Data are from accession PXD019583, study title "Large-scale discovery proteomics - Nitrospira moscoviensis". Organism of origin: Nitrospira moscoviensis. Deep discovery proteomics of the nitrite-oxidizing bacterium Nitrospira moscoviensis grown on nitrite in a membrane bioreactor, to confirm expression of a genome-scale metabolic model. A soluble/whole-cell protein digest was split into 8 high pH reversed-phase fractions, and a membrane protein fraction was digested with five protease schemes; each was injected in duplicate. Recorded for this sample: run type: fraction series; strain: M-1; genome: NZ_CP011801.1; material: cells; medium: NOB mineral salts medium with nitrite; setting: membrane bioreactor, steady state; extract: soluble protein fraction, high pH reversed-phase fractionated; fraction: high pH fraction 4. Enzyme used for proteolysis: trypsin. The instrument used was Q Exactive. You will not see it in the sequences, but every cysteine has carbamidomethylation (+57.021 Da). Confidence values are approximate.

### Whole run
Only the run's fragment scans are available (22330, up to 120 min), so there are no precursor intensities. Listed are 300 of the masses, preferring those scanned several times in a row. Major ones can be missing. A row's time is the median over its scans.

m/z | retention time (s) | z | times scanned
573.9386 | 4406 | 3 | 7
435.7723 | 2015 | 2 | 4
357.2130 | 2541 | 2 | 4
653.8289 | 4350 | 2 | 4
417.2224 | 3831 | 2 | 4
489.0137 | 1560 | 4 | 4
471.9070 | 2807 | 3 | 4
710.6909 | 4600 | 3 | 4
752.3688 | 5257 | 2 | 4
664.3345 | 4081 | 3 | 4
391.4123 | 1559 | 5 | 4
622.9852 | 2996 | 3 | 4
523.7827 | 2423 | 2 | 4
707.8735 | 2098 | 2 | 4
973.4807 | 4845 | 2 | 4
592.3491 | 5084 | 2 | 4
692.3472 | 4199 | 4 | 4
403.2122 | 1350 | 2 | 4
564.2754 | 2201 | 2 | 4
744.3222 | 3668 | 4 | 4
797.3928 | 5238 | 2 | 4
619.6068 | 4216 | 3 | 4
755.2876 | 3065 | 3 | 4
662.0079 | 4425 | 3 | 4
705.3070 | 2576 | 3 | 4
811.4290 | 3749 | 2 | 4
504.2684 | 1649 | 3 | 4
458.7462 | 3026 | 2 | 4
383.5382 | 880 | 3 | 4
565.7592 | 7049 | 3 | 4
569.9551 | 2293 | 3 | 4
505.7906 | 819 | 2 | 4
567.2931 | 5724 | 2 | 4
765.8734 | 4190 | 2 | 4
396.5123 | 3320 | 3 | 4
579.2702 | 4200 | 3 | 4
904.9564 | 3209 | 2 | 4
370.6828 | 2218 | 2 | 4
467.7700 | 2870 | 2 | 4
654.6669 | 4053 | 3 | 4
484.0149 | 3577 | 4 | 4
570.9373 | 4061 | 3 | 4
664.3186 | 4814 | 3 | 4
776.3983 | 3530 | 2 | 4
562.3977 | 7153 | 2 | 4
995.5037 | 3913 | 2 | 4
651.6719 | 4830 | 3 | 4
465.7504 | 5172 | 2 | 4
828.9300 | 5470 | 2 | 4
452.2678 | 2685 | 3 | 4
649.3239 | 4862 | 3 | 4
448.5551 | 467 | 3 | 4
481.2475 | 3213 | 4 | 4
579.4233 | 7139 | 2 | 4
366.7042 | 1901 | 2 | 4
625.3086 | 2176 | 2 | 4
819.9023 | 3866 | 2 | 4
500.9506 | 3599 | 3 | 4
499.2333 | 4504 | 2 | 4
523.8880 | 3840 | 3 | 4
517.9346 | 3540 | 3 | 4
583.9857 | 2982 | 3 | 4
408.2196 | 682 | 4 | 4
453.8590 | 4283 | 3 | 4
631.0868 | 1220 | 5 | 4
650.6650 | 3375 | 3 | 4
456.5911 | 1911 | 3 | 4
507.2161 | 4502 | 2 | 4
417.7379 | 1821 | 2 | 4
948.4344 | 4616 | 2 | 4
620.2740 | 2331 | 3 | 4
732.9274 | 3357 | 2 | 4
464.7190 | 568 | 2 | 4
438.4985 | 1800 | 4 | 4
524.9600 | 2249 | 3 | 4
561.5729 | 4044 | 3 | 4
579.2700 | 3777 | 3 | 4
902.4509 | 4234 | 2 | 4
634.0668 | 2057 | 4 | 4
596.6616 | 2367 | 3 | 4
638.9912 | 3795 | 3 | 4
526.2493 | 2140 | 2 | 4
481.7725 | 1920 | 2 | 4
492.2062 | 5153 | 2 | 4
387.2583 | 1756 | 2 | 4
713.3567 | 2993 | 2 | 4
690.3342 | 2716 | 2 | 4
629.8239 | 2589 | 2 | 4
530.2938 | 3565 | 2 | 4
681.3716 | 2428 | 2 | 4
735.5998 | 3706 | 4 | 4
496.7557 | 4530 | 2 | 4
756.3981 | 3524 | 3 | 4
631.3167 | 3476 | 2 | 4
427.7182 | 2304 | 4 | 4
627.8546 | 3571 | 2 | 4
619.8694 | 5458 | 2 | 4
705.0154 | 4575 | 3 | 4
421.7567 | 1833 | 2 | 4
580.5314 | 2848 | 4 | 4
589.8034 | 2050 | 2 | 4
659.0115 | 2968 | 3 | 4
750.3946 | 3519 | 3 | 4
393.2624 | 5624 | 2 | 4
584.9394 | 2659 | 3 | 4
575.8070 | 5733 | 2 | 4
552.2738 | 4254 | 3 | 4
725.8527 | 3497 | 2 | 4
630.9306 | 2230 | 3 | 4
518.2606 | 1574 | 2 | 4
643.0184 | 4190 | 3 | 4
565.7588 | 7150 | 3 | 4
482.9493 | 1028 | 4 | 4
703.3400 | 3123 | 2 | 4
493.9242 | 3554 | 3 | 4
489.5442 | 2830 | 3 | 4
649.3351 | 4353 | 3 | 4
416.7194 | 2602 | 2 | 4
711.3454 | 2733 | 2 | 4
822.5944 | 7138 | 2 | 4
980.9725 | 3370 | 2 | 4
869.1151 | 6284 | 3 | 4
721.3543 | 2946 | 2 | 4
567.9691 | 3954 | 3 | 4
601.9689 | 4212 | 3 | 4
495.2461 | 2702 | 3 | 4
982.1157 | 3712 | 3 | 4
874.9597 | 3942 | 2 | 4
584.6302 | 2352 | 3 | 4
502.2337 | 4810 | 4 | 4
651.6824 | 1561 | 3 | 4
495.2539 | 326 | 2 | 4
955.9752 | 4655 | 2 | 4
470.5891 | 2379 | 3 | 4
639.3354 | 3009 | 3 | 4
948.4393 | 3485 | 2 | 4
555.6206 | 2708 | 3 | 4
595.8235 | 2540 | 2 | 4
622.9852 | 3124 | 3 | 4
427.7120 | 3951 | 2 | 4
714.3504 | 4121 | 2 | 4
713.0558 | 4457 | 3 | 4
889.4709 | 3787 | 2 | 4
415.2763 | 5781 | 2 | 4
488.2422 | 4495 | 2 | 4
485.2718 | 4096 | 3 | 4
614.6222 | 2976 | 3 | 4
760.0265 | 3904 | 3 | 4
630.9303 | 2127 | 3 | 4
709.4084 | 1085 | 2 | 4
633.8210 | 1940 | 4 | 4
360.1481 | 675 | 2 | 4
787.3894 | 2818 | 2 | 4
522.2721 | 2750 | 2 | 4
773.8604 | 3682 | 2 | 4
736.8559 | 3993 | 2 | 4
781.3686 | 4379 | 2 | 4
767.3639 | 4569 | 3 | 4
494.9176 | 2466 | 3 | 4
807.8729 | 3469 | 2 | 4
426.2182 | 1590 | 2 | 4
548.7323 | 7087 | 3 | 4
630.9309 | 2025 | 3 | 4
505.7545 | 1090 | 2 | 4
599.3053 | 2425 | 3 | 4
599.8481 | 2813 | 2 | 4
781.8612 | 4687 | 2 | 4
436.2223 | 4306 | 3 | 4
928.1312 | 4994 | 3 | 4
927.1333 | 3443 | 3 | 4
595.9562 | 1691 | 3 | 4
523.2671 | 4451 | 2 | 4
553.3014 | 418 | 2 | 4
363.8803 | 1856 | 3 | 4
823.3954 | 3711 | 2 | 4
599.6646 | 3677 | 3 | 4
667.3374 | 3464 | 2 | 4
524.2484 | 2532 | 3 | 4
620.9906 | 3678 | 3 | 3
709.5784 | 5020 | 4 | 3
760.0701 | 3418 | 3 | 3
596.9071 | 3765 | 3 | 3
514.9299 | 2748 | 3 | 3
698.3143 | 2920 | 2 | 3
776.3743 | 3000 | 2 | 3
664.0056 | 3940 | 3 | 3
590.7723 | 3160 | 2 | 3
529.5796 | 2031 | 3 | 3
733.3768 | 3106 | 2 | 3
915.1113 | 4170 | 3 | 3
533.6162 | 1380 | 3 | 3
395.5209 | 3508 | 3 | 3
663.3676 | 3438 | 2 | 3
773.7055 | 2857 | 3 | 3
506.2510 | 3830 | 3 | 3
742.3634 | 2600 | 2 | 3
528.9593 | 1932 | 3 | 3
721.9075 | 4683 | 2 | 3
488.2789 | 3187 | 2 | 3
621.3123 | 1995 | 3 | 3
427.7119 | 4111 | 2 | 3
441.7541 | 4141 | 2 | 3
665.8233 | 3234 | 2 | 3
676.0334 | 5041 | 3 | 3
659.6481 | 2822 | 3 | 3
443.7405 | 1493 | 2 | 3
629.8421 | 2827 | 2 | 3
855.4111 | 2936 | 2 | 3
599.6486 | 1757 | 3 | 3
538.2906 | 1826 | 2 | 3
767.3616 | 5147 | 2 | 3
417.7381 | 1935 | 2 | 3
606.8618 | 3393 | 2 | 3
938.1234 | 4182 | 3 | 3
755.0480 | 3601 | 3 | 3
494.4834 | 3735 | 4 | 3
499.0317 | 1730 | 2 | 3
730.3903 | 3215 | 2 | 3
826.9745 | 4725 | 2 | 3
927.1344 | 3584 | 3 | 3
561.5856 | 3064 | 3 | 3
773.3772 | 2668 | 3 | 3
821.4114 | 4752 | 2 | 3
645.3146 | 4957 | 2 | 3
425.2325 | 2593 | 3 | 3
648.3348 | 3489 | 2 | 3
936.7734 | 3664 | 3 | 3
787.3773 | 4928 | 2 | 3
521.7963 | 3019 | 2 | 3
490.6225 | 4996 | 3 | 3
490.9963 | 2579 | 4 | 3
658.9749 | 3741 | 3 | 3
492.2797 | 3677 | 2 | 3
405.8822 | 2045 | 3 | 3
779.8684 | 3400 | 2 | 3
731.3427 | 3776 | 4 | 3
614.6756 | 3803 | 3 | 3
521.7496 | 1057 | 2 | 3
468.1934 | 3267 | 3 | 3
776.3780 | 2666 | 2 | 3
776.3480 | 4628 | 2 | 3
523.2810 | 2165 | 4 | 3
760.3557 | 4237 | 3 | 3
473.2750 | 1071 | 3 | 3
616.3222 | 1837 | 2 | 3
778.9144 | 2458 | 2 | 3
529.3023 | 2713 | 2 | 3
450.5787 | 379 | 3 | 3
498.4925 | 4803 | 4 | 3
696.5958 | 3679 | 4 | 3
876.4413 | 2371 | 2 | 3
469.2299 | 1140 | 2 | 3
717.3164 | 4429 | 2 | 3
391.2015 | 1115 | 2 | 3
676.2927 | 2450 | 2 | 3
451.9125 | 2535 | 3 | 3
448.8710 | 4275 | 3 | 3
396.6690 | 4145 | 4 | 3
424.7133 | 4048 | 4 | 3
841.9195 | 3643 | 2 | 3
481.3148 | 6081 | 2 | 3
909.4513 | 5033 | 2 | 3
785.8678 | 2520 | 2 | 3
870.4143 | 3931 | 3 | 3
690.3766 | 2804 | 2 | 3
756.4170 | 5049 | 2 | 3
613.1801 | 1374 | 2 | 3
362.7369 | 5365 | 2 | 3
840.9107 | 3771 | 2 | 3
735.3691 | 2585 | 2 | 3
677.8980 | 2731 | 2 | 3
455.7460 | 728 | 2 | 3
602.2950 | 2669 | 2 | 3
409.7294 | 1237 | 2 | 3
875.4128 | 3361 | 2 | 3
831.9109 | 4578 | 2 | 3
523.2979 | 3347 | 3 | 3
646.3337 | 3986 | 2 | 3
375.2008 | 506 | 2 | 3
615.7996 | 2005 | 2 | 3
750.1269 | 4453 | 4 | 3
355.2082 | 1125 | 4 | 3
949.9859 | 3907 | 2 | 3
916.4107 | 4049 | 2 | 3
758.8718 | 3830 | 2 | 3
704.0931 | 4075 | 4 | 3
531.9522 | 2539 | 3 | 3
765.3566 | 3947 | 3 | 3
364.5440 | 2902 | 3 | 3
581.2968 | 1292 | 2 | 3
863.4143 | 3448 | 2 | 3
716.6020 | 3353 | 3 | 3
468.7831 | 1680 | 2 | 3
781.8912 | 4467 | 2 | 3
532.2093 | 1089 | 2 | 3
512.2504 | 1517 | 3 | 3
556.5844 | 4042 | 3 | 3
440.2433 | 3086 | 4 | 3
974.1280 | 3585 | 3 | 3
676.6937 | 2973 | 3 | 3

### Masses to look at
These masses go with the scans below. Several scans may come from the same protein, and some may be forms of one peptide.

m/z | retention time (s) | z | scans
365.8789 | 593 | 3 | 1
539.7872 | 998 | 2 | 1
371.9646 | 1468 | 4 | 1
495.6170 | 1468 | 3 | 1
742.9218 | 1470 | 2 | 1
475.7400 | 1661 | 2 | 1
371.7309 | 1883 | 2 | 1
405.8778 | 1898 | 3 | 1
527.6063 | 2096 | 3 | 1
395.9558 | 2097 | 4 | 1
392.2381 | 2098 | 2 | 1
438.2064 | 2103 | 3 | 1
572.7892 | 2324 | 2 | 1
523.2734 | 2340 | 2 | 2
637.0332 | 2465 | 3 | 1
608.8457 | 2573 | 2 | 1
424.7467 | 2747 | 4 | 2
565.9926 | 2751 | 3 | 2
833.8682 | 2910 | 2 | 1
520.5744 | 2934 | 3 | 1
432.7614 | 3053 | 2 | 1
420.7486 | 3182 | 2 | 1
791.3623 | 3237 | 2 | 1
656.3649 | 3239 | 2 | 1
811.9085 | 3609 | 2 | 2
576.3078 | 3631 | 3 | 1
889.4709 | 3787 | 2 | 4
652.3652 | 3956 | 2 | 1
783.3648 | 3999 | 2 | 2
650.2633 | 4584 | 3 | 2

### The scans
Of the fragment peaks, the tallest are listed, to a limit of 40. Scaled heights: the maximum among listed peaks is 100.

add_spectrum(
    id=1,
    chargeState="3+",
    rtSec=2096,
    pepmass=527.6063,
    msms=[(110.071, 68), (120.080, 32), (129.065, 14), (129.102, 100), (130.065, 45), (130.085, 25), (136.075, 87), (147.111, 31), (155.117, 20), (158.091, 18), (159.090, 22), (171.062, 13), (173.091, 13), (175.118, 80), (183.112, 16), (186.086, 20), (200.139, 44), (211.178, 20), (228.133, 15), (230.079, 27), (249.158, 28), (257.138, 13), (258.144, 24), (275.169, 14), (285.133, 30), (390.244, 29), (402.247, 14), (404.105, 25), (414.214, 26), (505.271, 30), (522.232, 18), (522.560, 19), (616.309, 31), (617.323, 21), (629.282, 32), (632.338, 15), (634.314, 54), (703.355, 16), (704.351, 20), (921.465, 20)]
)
Candidate: YIHFVSTVEDSKR (0.99)
Fragment matches: 175.118 y1, 390.244 y3, 505.271 y4, 634.314 y5, 921.465 y8, 414.214 b3, 158.091 y1-NH3, 616.309 y5-H2O, 249.158 a2, 257.138 HF-CO internal, 285.133 HF internal, 110.071 immonium H, 120.080 immonium F, 136.075 immonium Y

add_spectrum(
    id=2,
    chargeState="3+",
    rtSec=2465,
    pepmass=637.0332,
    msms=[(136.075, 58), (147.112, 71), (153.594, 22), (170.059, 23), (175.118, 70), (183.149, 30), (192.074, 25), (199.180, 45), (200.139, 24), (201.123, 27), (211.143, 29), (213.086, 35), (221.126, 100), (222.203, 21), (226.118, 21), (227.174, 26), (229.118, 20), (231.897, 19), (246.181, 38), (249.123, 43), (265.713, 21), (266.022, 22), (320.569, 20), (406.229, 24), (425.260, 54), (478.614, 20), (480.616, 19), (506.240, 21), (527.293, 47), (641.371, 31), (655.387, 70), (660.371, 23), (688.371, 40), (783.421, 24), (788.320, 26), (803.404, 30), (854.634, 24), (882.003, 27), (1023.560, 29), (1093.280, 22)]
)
Candidate: GREAIKPLLKDPDMVVK (0.90)
Fragment matches: 147.112 y1, 246.181 y2, 688.371 y6, 803.404 y7, 527.293 b5, 655.387 b6, 882.003 b16++

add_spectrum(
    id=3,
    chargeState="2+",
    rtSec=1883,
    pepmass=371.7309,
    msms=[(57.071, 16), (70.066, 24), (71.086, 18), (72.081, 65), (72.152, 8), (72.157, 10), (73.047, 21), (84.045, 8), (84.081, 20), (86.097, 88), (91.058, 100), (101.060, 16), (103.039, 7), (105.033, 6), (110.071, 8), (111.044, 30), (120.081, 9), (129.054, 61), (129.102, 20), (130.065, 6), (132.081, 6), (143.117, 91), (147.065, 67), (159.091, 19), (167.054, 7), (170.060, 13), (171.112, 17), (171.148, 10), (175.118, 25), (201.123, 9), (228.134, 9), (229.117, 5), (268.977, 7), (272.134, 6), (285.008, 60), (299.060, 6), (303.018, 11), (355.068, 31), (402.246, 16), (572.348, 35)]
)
Candidate: no confident match

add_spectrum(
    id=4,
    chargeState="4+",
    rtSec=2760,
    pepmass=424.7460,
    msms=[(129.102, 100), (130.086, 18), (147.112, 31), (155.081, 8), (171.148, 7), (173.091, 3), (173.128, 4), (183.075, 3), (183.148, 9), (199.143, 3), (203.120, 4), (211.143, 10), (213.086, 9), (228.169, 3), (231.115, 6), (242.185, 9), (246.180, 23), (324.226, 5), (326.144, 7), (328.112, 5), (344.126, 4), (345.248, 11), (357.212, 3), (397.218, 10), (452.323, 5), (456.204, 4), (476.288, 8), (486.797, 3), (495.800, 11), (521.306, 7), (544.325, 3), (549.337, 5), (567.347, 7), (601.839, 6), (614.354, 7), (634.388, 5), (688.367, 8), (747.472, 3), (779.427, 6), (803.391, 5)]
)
Compared with scan 2, this peptide measures about 213.12 Da lighter. Recurring here: scan 2's y1, y2, y6 and y7.
Candidate: EAIKPLLKDPDMVVK (0.90)
Fragment matches: 147.112 y1, 246.180 y2, 345.248 y3, 173.128 y3++, 476.288 y4, 688.367 y6, 803.391 y7, 129.102 y1-H2O, 130.086 y1-NH3, 228.169 y2-H2O, 183.075 b2-H2O, 521.306 b5-H2O, 634.388 b6-H2O, 747.472 b7-H2O, 495.800 b9-H2O++, 544.325 b10-H2O++, 601.839 b11-H2O++, 173.091 a2, 324.226 PLL internal, 328.112 DPD internal, 344.126 PDM internal, 357.212 LKD internal, 452.323 IKPL internal, 456.204 KDPD internal, 567.347 PLLKD internal

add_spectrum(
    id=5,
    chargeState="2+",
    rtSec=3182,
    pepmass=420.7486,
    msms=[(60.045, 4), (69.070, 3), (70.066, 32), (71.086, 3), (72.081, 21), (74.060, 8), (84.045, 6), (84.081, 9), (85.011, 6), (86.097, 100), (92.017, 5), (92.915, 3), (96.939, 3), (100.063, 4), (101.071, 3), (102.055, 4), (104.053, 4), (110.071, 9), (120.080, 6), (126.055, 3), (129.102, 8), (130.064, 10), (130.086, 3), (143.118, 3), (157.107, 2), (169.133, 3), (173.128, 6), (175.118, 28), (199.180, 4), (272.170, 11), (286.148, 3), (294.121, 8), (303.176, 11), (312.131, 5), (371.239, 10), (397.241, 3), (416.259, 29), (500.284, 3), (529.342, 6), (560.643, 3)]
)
Candidate: [-17.0265]-QSLILQR (0.98)
Fragment matches: 175.118 y1, 303.176 y2, 416.259 y3, 529.342 y4, 157.107 y1-H2O, 286.148 y2-NH3, 84.045 a1, 60.045 immonium S, 86.097 immonium L/I, 101.071 immonium Q

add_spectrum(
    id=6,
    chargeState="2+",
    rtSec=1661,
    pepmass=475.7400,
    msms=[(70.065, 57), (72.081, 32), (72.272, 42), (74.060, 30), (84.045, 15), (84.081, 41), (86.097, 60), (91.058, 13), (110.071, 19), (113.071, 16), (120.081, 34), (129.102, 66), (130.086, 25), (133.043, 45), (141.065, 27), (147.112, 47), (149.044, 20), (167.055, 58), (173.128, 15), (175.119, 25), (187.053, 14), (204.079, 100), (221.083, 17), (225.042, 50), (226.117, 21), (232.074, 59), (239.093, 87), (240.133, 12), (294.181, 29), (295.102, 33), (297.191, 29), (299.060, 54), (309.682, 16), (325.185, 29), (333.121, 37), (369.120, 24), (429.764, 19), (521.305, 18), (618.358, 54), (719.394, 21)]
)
Candidate: CATPAGVFK (0.99)
Fragment matches: 147.112 y1, 294.181 y2, 521.305 y5, 618.358 y6, 309.682 y6++, 232.074 b2, 333.121 b3, 129.102 y1-H2O, 130.086 y1-NH3, 133.043 a1, 204.079 a2, 226.117 PAG internal, 325.185 PAGV internal, 70.065 immonium P, 72.081 immonium V, 74.060 immonium T, 84.081 immonium K-NH3, 120.081 immonium F

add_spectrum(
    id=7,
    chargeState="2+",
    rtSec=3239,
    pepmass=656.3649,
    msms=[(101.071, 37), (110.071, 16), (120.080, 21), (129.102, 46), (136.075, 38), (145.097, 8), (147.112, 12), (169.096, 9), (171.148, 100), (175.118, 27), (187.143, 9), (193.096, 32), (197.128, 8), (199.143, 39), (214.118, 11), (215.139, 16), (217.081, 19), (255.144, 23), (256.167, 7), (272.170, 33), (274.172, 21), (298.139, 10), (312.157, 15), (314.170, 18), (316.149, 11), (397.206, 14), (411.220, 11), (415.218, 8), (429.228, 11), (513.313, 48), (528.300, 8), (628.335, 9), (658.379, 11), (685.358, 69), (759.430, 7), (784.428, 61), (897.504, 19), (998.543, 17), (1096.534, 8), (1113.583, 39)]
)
Candidate: VVDTLVGDQLPR (0.99)
Fragment matches: 175.118 y1, 272.170 y2, 513.313 y4, 628.335 y5, 685.358 y6, 784.428 y7, 897.504 y8, 998.543 y9, 1113.583 y10, 199.143 b2, 314.170 b3, 415.218 b4, 528.300 b5, 255.144 y2-NH3, 397.206 b4-H2O, 171.148 a2, 187.143 TL-CO internal, 197.128 TL-H2O internal, 215.139 TL internal, 217.081 DT internal, 298.139 VDT-H2O internal, 316.149 VDT internal, 429.228 VDTL internal, 101.071 immonium Q

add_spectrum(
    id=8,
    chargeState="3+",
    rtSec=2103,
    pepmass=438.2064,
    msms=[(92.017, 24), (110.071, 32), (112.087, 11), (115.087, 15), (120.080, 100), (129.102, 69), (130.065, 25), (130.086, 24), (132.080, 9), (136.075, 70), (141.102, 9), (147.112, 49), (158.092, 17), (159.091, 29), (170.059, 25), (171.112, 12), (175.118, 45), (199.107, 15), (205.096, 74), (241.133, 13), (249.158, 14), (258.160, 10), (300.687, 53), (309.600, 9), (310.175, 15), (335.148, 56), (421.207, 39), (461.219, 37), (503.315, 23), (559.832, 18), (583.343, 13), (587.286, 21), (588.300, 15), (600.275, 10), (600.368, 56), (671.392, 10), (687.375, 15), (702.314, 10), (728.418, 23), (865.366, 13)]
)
Candidate: IYDARPFDCR (0.75); or none of these (0.25)
Fragment matches: 175.118 y1, 335.148 y2, 461.219 y7++, 600.275 y9++, 158.092 y1-NH3, 249.158 a2, 112.087 immonium R-NH3, 120.080 immonium F, 136.075 immonium Y

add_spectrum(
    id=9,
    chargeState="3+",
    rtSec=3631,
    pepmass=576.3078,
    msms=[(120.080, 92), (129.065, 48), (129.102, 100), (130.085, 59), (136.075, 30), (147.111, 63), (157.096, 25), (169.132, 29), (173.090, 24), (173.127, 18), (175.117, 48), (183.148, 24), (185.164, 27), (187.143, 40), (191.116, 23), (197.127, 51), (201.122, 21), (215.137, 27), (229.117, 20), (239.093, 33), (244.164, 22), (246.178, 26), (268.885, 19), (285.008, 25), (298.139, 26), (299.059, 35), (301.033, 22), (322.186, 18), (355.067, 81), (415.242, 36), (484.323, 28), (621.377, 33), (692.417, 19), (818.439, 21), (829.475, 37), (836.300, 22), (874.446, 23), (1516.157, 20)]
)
Candidate: GAEDIEAVIHAHPLVR (0.90)
Fragment matches: 175.117 y1, 484.323 y4, 621.377 y5, 692.417 y6, 829.475 y7, 415.242 y7++, 129.065 b2

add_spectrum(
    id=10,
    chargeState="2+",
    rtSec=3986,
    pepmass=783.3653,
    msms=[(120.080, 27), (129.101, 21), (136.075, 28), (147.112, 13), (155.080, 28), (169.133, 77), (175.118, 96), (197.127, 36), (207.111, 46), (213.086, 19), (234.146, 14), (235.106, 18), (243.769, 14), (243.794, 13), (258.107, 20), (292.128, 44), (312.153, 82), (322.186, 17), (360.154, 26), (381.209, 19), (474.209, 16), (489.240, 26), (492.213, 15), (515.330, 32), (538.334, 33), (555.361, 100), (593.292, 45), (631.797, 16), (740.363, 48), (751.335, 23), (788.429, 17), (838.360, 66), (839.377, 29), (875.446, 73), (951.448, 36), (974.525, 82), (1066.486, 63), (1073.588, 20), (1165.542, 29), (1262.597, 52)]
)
Candidate: ATMPVDISFDQADR (0.99)
Fragment matches: 175.118 y1, 489.240 y4, 751.335 y6, 838.360 y7, 951.448 y8, 1066.486 y9, 1165.542 y10, 1262.597 y11, 631.797 y11++, 155.080 b2-H2O, 312.153 PVD internal, 120.080 immonium F
Probable second peptide in the scan: SFGAEVVSSADLVQR (2+, m/z 782.90): 235.106 b2, 292.128 b3, 515.330 y4, 974.525 y9, 1073.588 y10

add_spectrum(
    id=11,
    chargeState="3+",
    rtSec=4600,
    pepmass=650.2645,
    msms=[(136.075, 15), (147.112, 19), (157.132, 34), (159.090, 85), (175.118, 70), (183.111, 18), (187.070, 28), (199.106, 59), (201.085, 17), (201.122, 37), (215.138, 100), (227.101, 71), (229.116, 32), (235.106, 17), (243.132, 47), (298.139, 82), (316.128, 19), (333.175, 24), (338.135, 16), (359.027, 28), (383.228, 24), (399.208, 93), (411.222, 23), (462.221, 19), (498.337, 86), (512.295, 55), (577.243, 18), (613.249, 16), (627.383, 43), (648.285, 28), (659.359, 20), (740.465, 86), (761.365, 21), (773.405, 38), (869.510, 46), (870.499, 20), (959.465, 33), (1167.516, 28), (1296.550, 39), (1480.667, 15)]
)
Candidate: unidentified

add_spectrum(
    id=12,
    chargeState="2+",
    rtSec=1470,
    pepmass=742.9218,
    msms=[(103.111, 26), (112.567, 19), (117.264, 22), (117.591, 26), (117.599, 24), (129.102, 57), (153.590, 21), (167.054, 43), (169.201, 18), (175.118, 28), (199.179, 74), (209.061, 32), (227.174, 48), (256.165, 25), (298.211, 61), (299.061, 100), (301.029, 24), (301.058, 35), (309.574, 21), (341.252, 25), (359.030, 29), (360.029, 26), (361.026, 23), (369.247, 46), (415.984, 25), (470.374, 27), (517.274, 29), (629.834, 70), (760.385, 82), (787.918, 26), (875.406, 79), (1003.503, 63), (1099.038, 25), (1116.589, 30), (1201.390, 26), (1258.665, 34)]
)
Candidate: LIAALKDKDENVR (0.99)
Fragment matches: 175.118 y1, 517.274 y4, 760.385 y6, 875.406 y7, 1003.503 y8, 1116.589 y9, 1258.665 y11, 629.834 y11++, 227.174 b2, 298.211 b3, 369.247 b4, 199.179 a2, 341.252 a4, 256.165 IAA internal

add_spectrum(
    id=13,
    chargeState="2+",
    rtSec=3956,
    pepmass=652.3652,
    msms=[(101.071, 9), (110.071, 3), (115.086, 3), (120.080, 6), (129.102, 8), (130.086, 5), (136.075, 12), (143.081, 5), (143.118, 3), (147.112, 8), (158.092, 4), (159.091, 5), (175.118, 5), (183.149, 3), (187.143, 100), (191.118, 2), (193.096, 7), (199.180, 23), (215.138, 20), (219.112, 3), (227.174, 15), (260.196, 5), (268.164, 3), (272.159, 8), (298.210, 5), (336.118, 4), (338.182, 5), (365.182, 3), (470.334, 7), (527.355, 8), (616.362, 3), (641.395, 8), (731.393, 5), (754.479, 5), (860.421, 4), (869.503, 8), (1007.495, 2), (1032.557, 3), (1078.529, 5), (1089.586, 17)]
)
Candidate: TLGYDLNGPILK (0.99)
Fragment matches: 147.112 y1, 260.196 y2, 470.334 y4, 527.355 y5, 641.395 y6, 754.479 y7, 869.503 y8, 1032.557 y9, 1089.586 y10, 215.138 b2, 272.159 b3, 129.102 y1-H2O, 130.086 y1-NH3, 187.143 a2, 199.180 IL-CO internal, 227.174 IL internal, 268.164 GPI internal, 336.118 GYD internal, 136.075 immonium Y

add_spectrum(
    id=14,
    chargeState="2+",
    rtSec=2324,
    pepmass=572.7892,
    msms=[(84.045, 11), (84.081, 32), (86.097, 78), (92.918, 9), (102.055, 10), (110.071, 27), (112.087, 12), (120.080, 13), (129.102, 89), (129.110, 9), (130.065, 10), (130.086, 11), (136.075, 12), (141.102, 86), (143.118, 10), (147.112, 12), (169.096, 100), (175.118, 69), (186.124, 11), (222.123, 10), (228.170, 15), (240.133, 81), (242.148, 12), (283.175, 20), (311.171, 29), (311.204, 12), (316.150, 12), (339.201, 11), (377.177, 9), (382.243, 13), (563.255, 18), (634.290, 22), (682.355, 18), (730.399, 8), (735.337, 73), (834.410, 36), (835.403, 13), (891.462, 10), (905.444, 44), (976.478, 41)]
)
Candidate: APAAVTAWSDR (0.99)
Fragment matches: 175.118 y1, 377.177 y3, 563.255 y4, 634.290 y5, 735.337 y6, 834.410 y7, 905.444 y8, 976.478 y9, 169.096 b2, 240.133 b3, 311.171 b4, 222.123 b3-H2O, 141.102 a2, 283.175 a4, 242.148 AAV internal, 339.201 PAAV internal, 112.087 immonium R-NH3

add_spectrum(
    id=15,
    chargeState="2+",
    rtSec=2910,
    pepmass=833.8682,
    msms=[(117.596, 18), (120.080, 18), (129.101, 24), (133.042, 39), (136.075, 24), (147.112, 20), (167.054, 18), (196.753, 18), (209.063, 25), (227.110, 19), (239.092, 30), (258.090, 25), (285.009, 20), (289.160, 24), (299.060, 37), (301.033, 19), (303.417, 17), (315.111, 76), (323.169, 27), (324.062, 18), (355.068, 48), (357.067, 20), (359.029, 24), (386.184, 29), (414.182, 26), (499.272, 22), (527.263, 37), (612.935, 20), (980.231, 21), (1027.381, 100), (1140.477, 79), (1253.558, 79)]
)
Candidate: GPCVIISSSGMCEGGR (0.90)
Fragment matches: 289.160 y3, 1027.381 y10, 1140.477 y11, 1253.558 y12, 315.111 b3, 414.182 b4, 527.263 b5, 386.184 a4, 258.090 PC internal, 133.042 immonium C(cam)

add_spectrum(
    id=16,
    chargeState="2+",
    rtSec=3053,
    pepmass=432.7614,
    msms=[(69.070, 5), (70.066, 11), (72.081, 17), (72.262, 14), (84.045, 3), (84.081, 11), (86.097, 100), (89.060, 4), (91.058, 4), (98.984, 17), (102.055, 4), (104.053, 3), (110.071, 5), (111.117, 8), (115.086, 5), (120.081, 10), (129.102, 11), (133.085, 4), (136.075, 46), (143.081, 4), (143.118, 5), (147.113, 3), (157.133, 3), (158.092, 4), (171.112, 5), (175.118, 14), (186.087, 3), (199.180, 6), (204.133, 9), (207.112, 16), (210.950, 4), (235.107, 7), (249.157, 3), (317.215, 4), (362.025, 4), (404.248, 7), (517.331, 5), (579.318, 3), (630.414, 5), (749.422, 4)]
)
Candidate: YAILSLGK (0.99)
Fragment matches: 147.113 y1, 204.133 y2, 317.215 y3, 404.248 y4, 517.331 y5, 630.414 y6, 235.107 b2, 129.102 y1-H2O, 207.112 a2, 143.118 LG-CO internal, 171.112 LG internal, 84.081 immonium K-NH3, 86.097 immonium L/I, 136.075 immonium Y

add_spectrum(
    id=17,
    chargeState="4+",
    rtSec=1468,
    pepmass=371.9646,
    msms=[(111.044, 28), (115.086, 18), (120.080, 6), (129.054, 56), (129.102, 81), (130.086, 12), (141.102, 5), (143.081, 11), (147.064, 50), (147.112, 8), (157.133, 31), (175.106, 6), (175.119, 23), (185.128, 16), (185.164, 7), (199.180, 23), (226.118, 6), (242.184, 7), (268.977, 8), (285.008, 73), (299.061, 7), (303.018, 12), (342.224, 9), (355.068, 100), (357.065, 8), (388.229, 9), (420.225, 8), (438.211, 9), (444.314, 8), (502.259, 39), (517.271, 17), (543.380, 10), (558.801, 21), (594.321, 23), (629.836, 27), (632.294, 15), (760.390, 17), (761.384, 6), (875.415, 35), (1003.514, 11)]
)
Same neutral mass as scan 12, at another charge and at about the same time. Shared peaks include that scan's y1, y4, y6, y7, y8 and y11++.
Candidate: LIAALKDKDENVR (0.99)
Fragment matches: 175.119 y1, 388.229 y3, 517.271 y4, 632.294 y5, 760.390 y6, 875.415 y7, 438.211 y7++, 1003.514 y8, 502.259 y8++, 558.801 y9++, 594.321 y10++, 629.836 y11++, 420.225 y11+++, 199.180 a2

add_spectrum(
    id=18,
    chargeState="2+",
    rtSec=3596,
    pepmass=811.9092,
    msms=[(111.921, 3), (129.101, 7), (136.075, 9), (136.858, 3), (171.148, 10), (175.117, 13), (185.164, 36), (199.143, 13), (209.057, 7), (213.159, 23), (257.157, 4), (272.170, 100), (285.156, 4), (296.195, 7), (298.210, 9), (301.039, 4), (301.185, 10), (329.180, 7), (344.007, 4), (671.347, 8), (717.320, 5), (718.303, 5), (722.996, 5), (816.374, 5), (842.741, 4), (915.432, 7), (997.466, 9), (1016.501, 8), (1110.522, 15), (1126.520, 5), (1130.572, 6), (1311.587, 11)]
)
Candidate: IVVGGAEYYANVDPR (0.99)
Fragment matches: 175.117 y1, 272.170 y2, 671.347 y6, 997.466 y8, 1126.520 y9, 1311.587 y12, 213.159 b2, 185.164 a2, 171.148 VV-CO internal, 199.143 VV internal, 285.156 ANV internal, 136.075 immonium Y

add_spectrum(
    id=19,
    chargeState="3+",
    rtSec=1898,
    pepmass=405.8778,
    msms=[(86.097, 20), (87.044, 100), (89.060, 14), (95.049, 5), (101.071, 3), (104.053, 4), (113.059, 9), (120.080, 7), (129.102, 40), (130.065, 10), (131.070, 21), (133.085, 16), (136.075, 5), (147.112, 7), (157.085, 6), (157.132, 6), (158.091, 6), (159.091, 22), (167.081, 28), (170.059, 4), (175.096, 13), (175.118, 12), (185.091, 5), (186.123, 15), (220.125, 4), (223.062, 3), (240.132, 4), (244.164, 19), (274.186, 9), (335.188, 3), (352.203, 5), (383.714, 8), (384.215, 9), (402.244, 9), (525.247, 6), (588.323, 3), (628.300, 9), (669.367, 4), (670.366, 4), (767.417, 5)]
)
Candidate: ALRDGDWQVR (0.90)
Fragment matches: 175.118 y1, 274.186 y2, 402.244 y3, 588.323 y4, 628.300 b6, 158.091 y1-NH3, 157.132 a2, 86.097 immonium L/I, 101.071 immonium Q, 159.091 immonium W

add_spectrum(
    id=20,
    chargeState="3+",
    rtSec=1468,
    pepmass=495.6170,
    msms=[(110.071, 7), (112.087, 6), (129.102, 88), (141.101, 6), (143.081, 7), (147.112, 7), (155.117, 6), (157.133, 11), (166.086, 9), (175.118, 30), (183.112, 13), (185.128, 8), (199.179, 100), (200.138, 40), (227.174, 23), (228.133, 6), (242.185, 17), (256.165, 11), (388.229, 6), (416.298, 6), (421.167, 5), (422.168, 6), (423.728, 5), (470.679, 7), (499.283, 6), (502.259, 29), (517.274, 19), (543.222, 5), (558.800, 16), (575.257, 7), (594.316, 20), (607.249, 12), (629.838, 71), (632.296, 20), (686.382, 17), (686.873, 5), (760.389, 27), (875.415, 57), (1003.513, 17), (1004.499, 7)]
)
Same neutral mass as scan 12, in a different charge state and at about the same time. Shared peaks include that scan's b2, y1, y4, y6, y7, y8 and y11++.
Candidate: LIAALKDKDENVR (0.99)
Fragment matches: 175.118 y1, 388.229 y3, 517.274 y4, 632.296 y5, 760.389 y6, 875.415 y7, 1003.513 y8, 502.259 y8++, 558.800 y9++, 594.316 y10++, 629.838 y11++, 686.382 y12++, 227.174 b2, 199.179 a2, 143.081 AA internal, 157.133 IA-CO internal, 185.128 IA internal, 242.185 LK internal, 256.165 IAA internal, 112.087 immonium R-NH3

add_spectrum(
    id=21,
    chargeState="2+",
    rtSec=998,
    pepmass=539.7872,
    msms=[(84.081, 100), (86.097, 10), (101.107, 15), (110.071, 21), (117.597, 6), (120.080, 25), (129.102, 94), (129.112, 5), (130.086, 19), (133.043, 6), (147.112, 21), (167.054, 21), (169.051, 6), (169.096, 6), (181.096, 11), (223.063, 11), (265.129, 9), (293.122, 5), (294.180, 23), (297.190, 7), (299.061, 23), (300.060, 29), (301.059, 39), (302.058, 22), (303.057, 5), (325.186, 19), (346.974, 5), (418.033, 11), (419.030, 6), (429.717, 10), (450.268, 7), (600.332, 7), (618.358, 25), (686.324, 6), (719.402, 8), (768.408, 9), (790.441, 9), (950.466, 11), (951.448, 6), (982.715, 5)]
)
Relative to scan 6, the neutral mass is about 128.09 Da heavier. Shared peaks include scan 6's y1, y2 and y6.
Candidate: KCATPAGVFK (0.99)
Fragment matches: 147.112 y1, 294.180 y2, 450.268 y4, 618.358 y6, 719.402 y7, 790.441 y8, 950.466 y9, 686.324 b7, 129.102 y1-H2O, 130.086 y1-NH3, 101.107 a1, 325.186 PAGV internal, 84.081 immonium K-NH3, 120.080 immonium F, 133.043 immonium C(cam)

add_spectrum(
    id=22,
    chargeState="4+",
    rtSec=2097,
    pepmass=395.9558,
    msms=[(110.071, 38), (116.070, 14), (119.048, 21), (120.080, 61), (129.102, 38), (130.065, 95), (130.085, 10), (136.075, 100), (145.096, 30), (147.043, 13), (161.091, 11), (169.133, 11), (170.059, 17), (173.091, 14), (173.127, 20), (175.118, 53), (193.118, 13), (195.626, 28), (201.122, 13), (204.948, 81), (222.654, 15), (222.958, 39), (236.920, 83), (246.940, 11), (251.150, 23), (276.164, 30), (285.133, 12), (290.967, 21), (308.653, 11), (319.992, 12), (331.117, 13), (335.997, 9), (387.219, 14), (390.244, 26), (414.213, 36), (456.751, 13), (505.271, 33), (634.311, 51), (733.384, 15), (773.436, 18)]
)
Same neutral mass as scan 1, at another charge and at about the same time. Recurring here: that scan's b3, y1, y3, y4 and y5.
Candidate: YIHFVSTVEDSKR (0.99)
Fragment matches: 175.118 y1, 390.244 y3, 195.626 y3++, 505.271 y4, 634.311 y5, 733.384 y6, 414.213 b3, 308.653 y5-H2O++, 110.071 immonium H, 120.080 immonium F, 136.075 immonium Y

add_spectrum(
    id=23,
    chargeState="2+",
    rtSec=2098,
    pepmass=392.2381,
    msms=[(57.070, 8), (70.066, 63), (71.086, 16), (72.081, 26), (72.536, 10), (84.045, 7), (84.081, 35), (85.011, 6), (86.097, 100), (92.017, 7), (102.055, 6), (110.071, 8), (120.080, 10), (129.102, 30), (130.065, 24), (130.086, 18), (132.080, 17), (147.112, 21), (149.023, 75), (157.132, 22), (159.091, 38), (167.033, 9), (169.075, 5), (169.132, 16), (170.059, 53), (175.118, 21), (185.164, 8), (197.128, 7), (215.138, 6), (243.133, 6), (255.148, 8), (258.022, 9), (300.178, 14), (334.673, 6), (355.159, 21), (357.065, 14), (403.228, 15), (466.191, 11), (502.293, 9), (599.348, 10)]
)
Candidate: ALPVLDR (0.95)
Fragment matches: 175.118 y1, 403.228 y3, 502.293 y4, 599.348 y5, 300.178 y5++, 157.132 a2, 70.066 immonium P, 72.081 immonium V, 86.097 immonium L/I

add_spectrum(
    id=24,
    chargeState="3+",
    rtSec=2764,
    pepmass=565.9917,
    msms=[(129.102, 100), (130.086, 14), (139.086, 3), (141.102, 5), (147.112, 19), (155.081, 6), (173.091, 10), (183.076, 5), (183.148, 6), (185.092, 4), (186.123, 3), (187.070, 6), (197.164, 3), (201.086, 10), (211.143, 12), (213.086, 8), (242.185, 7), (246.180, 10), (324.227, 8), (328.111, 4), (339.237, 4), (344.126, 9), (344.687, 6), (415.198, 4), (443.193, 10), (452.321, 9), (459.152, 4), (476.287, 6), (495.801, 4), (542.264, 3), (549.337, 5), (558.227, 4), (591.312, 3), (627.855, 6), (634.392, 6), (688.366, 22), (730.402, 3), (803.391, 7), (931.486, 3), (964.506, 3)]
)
The same neutral mass as scan 4, in a different charge state and at about the same time. Shared peaks include that scan's y1, y2, y4, y6 and y7.
Candidate: EAIKPLLKDPDMVVK (0.99)
Fragment matches: 147.112 y1, 246.180 y2, 476.287 y4, 591.312 y5, 688.366 y6, 344.687 y6++, 803.391 y7, 931.486 y8, 627.855 y11++, 201.086 b2, 129.102 y1-H2O, 130.086 y1-NH3, 183.076 b2-H2O, 634.392 b6-H2O, 495.801 b9-H2O++, 173.091 a2, 324.227 PLL internal, 328.111 DPD internal, 339.237 IKP internal, 344.126 PDM internal, 443.193 PDMV internal, 452.321 IKPL internal, 459.152 DPDM internal, 542.264 PDMVV internal

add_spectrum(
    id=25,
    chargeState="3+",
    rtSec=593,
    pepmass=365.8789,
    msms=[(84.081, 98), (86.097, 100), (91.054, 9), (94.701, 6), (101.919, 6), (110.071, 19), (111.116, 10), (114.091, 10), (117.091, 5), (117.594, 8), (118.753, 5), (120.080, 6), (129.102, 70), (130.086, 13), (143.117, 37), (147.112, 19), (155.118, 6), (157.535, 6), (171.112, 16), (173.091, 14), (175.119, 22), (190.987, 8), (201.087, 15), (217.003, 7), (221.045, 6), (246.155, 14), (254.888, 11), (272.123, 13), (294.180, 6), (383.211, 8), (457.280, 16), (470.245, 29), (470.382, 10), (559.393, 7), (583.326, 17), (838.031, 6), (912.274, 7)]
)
Candidate: KAEALISHAR (0.99)
Fragment matches: 175.119 y1, 246.155 y2, 383.211 y3, 470.245 y4, 583.326 y5, 272.123 AEA internal, 84.081 immonium K-NH3, 86.097 immonium L/I, 110.071 immonium H

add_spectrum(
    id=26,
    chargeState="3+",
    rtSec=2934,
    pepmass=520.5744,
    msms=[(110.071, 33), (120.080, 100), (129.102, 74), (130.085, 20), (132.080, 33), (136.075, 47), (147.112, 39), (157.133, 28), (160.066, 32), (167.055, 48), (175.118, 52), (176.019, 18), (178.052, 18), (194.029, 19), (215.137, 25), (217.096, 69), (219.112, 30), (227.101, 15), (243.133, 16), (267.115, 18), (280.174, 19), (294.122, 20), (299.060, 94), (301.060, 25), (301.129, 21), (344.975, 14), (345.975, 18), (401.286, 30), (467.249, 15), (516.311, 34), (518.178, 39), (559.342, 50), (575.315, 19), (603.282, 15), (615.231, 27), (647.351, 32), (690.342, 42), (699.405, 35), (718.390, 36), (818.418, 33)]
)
Candidate: YHGCPPEAMDLIR via the M+1 peak (0.99)
Fragment matches: 175.118 y1, 401.286 y3, 516.311 y4, 647.351 y5, 718.390 y6, 301.129 b2, 518.178 b4, 615.231 b5, 110.071 immonium H, 136.075 immonium Y

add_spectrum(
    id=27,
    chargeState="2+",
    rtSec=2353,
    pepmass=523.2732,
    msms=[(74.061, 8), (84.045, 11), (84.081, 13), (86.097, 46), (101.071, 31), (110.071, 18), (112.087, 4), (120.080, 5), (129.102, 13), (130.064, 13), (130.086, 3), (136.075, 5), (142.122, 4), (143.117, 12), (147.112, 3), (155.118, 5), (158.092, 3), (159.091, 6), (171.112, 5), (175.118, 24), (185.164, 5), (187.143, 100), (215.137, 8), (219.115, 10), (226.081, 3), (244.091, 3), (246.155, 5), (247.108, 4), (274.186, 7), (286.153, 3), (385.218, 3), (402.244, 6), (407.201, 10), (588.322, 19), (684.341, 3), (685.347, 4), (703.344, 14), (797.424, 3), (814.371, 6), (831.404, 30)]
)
Candidate: TIQDWQVR (0.99)
Fragment matches: 175.118 y1, 274.186 y2, 402.244 y3, 588.322 y4, 703.344 y5, 831.404 y6, 215.137 b2, 158.092 y1-NH3, 385.218 y3-NH3, 286.153 y4-NH3++, 814.371 y6-NH3, 407.201 y6-H2O++, 74.061 a1, 187.143 a2, 244.091 QD internal, 84.045 immonium Q-NH3, 86.097 immonium L/I, 101.071 immonium Q, 112.087 immonium R-NH3, 159.091 immonium W

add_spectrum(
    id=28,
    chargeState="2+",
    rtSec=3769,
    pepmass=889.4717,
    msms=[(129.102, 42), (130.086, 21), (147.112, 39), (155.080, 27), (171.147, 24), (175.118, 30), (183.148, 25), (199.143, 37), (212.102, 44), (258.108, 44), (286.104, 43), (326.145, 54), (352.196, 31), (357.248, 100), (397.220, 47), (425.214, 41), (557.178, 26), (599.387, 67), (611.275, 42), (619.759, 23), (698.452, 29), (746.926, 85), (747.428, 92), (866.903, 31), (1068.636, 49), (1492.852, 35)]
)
Candidate: none found

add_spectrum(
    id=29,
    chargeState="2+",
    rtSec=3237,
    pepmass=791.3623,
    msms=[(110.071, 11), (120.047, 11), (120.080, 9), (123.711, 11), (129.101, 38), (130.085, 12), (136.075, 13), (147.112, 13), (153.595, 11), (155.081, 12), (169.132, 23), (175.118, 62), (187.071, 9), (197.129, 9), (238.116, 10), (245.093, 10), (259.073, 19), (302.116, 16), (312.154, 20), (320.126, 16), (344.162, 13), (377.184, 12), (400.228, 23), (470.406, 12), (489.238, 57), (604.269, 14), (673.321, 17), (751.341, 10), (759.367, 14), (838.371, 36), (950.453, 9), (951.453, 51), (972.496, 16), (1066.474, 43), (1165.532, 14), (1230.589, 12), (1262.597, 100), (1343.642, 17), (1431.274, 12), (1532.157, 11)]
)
Compared with scan 10, this peptide measures about 15.99 Da heavier. Shared peaks include that scan's y1, y4, y6, y7, y8, y9, y10 and y11.
Candidate: ATM[+15.9949]PVDISFDQADR (0.99)
Fragment matches: 175.118 y1, 489.238 y4, 604.269 y5, 751.341 y6, 838.371 y7, 951.453 y8, 1066.474 y9, 1165.532 y10, 1262.597 y11, 320.126 b3, 344.162 y3-NH3, 155.081 b2-H2O, 302.116 b3-H2O, 759.367 precursor-CH4SO++, 169.132 PV-CO internal, 187.071 AD internal, 197.129 PV internal, 245.093 M[+15.9949]P internal, 312.154 PVD internal, 120.080 immonium F

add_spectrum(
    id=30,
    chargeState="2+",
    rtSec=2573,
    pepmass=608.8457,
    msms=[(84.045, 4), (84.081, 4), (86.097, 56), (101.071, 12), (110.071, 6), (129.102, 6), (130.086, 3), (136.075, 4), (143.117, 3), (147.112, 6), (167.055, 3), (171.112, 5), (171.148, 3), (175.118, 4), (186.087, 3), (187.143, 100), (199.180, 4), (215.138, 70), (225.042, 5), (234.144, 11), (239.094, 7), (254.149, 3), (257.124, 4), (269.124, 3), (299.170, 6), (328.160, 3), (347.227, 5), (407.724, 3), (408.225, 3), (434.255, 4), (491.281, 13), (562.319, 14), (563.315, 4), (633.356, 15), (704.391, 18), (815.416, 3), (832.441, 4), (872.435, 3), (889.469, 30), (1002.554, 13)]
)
Candidate: TLIGQAAAGSLSK (0.99)
Fragment matches: 147.112 y1, 234.144 y2, 347.227 y3, 434.255 y4, 491.281 y5, 562.319 y6, 633.356 y7, 704.391 y8, 832.441 y9, 889.469 y10, 1002.554 y11, 215.138 b2, 129.102 y1-H2O, 130.086 y1-NH3, 815.416 y9-NH3, 407.724 y9-H2O++, 872.435 y10-NH3, 187.143 a2, 143.117 IG-CO internal, 171.112 IG internal, 186.087 GQ internal, 257.124 GQA internal, 299.170 IGQ internal, 328.160 GQAA internal, 84.045 immonium Q-NH3, 84.081 immonium K-NH3, 86.097 immonium L/I, 101.071 immonium Q, 408.225 y9-H2O++ iso1

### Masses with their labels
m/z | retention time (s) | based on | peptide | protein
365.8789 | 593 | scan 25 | KAEALISHAR | Putative RNA-metabolising metallo-beta-lactamase (A0A0K2G6T0)
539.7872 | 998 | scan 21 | KCATPAGVFK | Putative Ribonuclease inhibitor Barstar (Modular protein) (A0A0K2GJ65)
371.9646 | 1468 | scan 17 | LIAALKDKDENVR | HEAT repeat domain-containing protein (A0A0K2G9J4)
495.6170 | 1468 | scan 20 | LIAALKDKDENVR | HEAT repeat domain-containing protein (A0A0K2G9J4)
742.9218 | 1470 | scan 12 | LIAALKDKDENVR | HEAT repeat domain-containing protein (A0A0K2G9J4)
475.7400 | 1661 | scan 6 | CATPAGVFK | Putative Ribonuclease inhibitor Barstar (Modular protein) (A0A0K2GJ65)
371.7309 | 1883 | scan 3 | unknown | -
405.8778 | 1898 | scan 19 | ALRDGDWQVR | HEAT repeat domain-containing protein (A0A0K2G9J4)
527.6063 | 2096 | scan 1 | YIHFVSTVEDSKR | Putative RNA-metabolising metallo-beta-lactamase (A0A0K2G6T0)
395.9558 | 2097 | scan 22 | YIHFVSTVEDSKR | Putative RNA-metabolising metallo-beta-lactamase (A0A0K2G6T0)
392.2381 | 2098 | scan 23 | ALPVLDR | Putative Heavy metal efflux pump, CzcA family, Acriflavine resistance protein B (A0A0K2GCY9)
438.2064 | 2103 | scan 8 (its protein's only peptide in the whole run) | IYDARPFDCR (uncertain) | Phosphatidylglycerol lysyltransferase C-terminal domain-containing protein (A0A0K2GHY4), if the peptide is right (rests on one peptide)
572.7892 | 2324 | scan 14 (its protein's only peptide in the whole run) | APAAVTAWSDR | panC (rests on one peptide)
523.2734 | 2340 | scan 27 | TIQDWQVR | Putative Heavy metal efflux pump, CzcA family, Acriflavine resistance protein B (A0A0K2GCY9)
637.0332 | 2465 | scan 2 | GREAIKPLLKDPDMVVK | HEAT repeat domain-containing protein (A0A0K2G9J4)
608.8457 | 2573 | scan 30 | TLIGQAAAGSLSK | Putative ATPase, AAA family (A0A0K2G8G9)
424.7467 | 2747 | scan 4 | EAIKPLLKDPDMVVK | HEAT repeat domain-containing protein (A0A0K2G9J4)
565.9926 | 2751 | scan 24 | EAIKPLLKDPDMVVK | HEAT repeat domain-containing protein (A0A0K2G9J4)
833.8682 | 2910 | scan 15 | GPCVIISSSGMCEGGR | Putative RNA-metabolising metallo-beta-lactamase (A0A0K2G6T0)
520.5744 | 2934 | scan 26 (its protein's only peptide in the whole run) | YHGCPPEAMDLIR via the M+1 peak | Iron-containing redox enzyme family protein (A0A0K2GDV4) (rests on one peptide)
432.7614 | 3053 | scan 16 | YAILSLGK | HEAT repeat domain-containing protein (A0A0K2G9J4)
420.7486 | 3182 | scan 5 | [-17.0265]-QSLILQR | Putative ATPase, AAA family (A0A0K2G8G9)
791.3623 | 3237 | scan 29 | ATM[+15.9949]PVDISFDQADR | Putative Heavy metal efflux pump, CzcA family, Acriflavine resistance protein B (A0A0K2GCY9)
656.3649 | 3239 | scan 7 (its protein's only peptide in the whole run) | VVDTLVGDQLPR | hypE (rests on one peptide)
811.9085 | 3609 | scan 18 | IVVGGAEYYANVDPR | Putative ATPase, AAA family (A0A0K2G8G9)
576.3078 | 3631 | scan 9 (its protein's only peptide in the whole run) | GAEDIEAVIHAHPLVR | Iron-containing redox enzyme family protein (A0A0K2GDV4) (rests on one peptide)
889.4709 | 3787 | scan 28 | unknown | -
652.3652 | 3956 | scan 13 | TLGYDLNGPILK | Putative ATPase, AAA family (A0A0K2G8G9)
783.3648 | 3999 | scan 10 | ATMPVDISFDQADR | Putative Heavy metal efflux pump, CzcA family, Acriflavine resistance protein B (A0A0K2GCY9)
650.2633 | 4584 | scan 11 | unknown | -

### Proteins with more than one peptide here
- Scans 1, 15, 22 and 25: 3 peptides of Putative RNA-metabolising metallo-beta-lactamase (NITMOv2_0242, A0A0K2G6T0). These scans cover residues 229-238, 315-327 and 333-348 of its 465 residues.
- Scans 2, 4, 12, 16, 17, 19, 20 and 24: 5 peptides of HEAT repeat domain-containing protein (NITMOv2_1179, A0A0K2G9J4). These scans cover residues 94-103, 133-140, 178-190 and 236-252 of its 274 residues.
- Scans 5, 13, 18 and 30: 4 peptides of Putative ATPase, AAA family (NITMOv2_0800, A0A0K2G8G9). These scans cover residues 104-118, 141-152, 171-177 and 272-284 of its 582 residues.
- Scans 6 and 21: 2 peptides of Putative Ribonuclease inhibitor Barstar (Modular protein) (NITMOv2_4609, A0A0K2GJ65). These scans cover residues 49-58 of its 181 residues.
- Scans 9 and 26: 2 peptides of Iron-containing redox enzyme family protein (NITMOv2_2372, A0A0K2GDV4). These scans cover residues 164-192 of its 248 residues.
- Scans 10, 23, 27 and 29: 3 peptides of Putative Heavy metal efflux pump, CzcA family, Acriflavine resistance protein B (NITMOv2_2410, A0A0K2GCY9). These scans cover residues 154-161, 292-298 and 560-573 of its 1025 residues.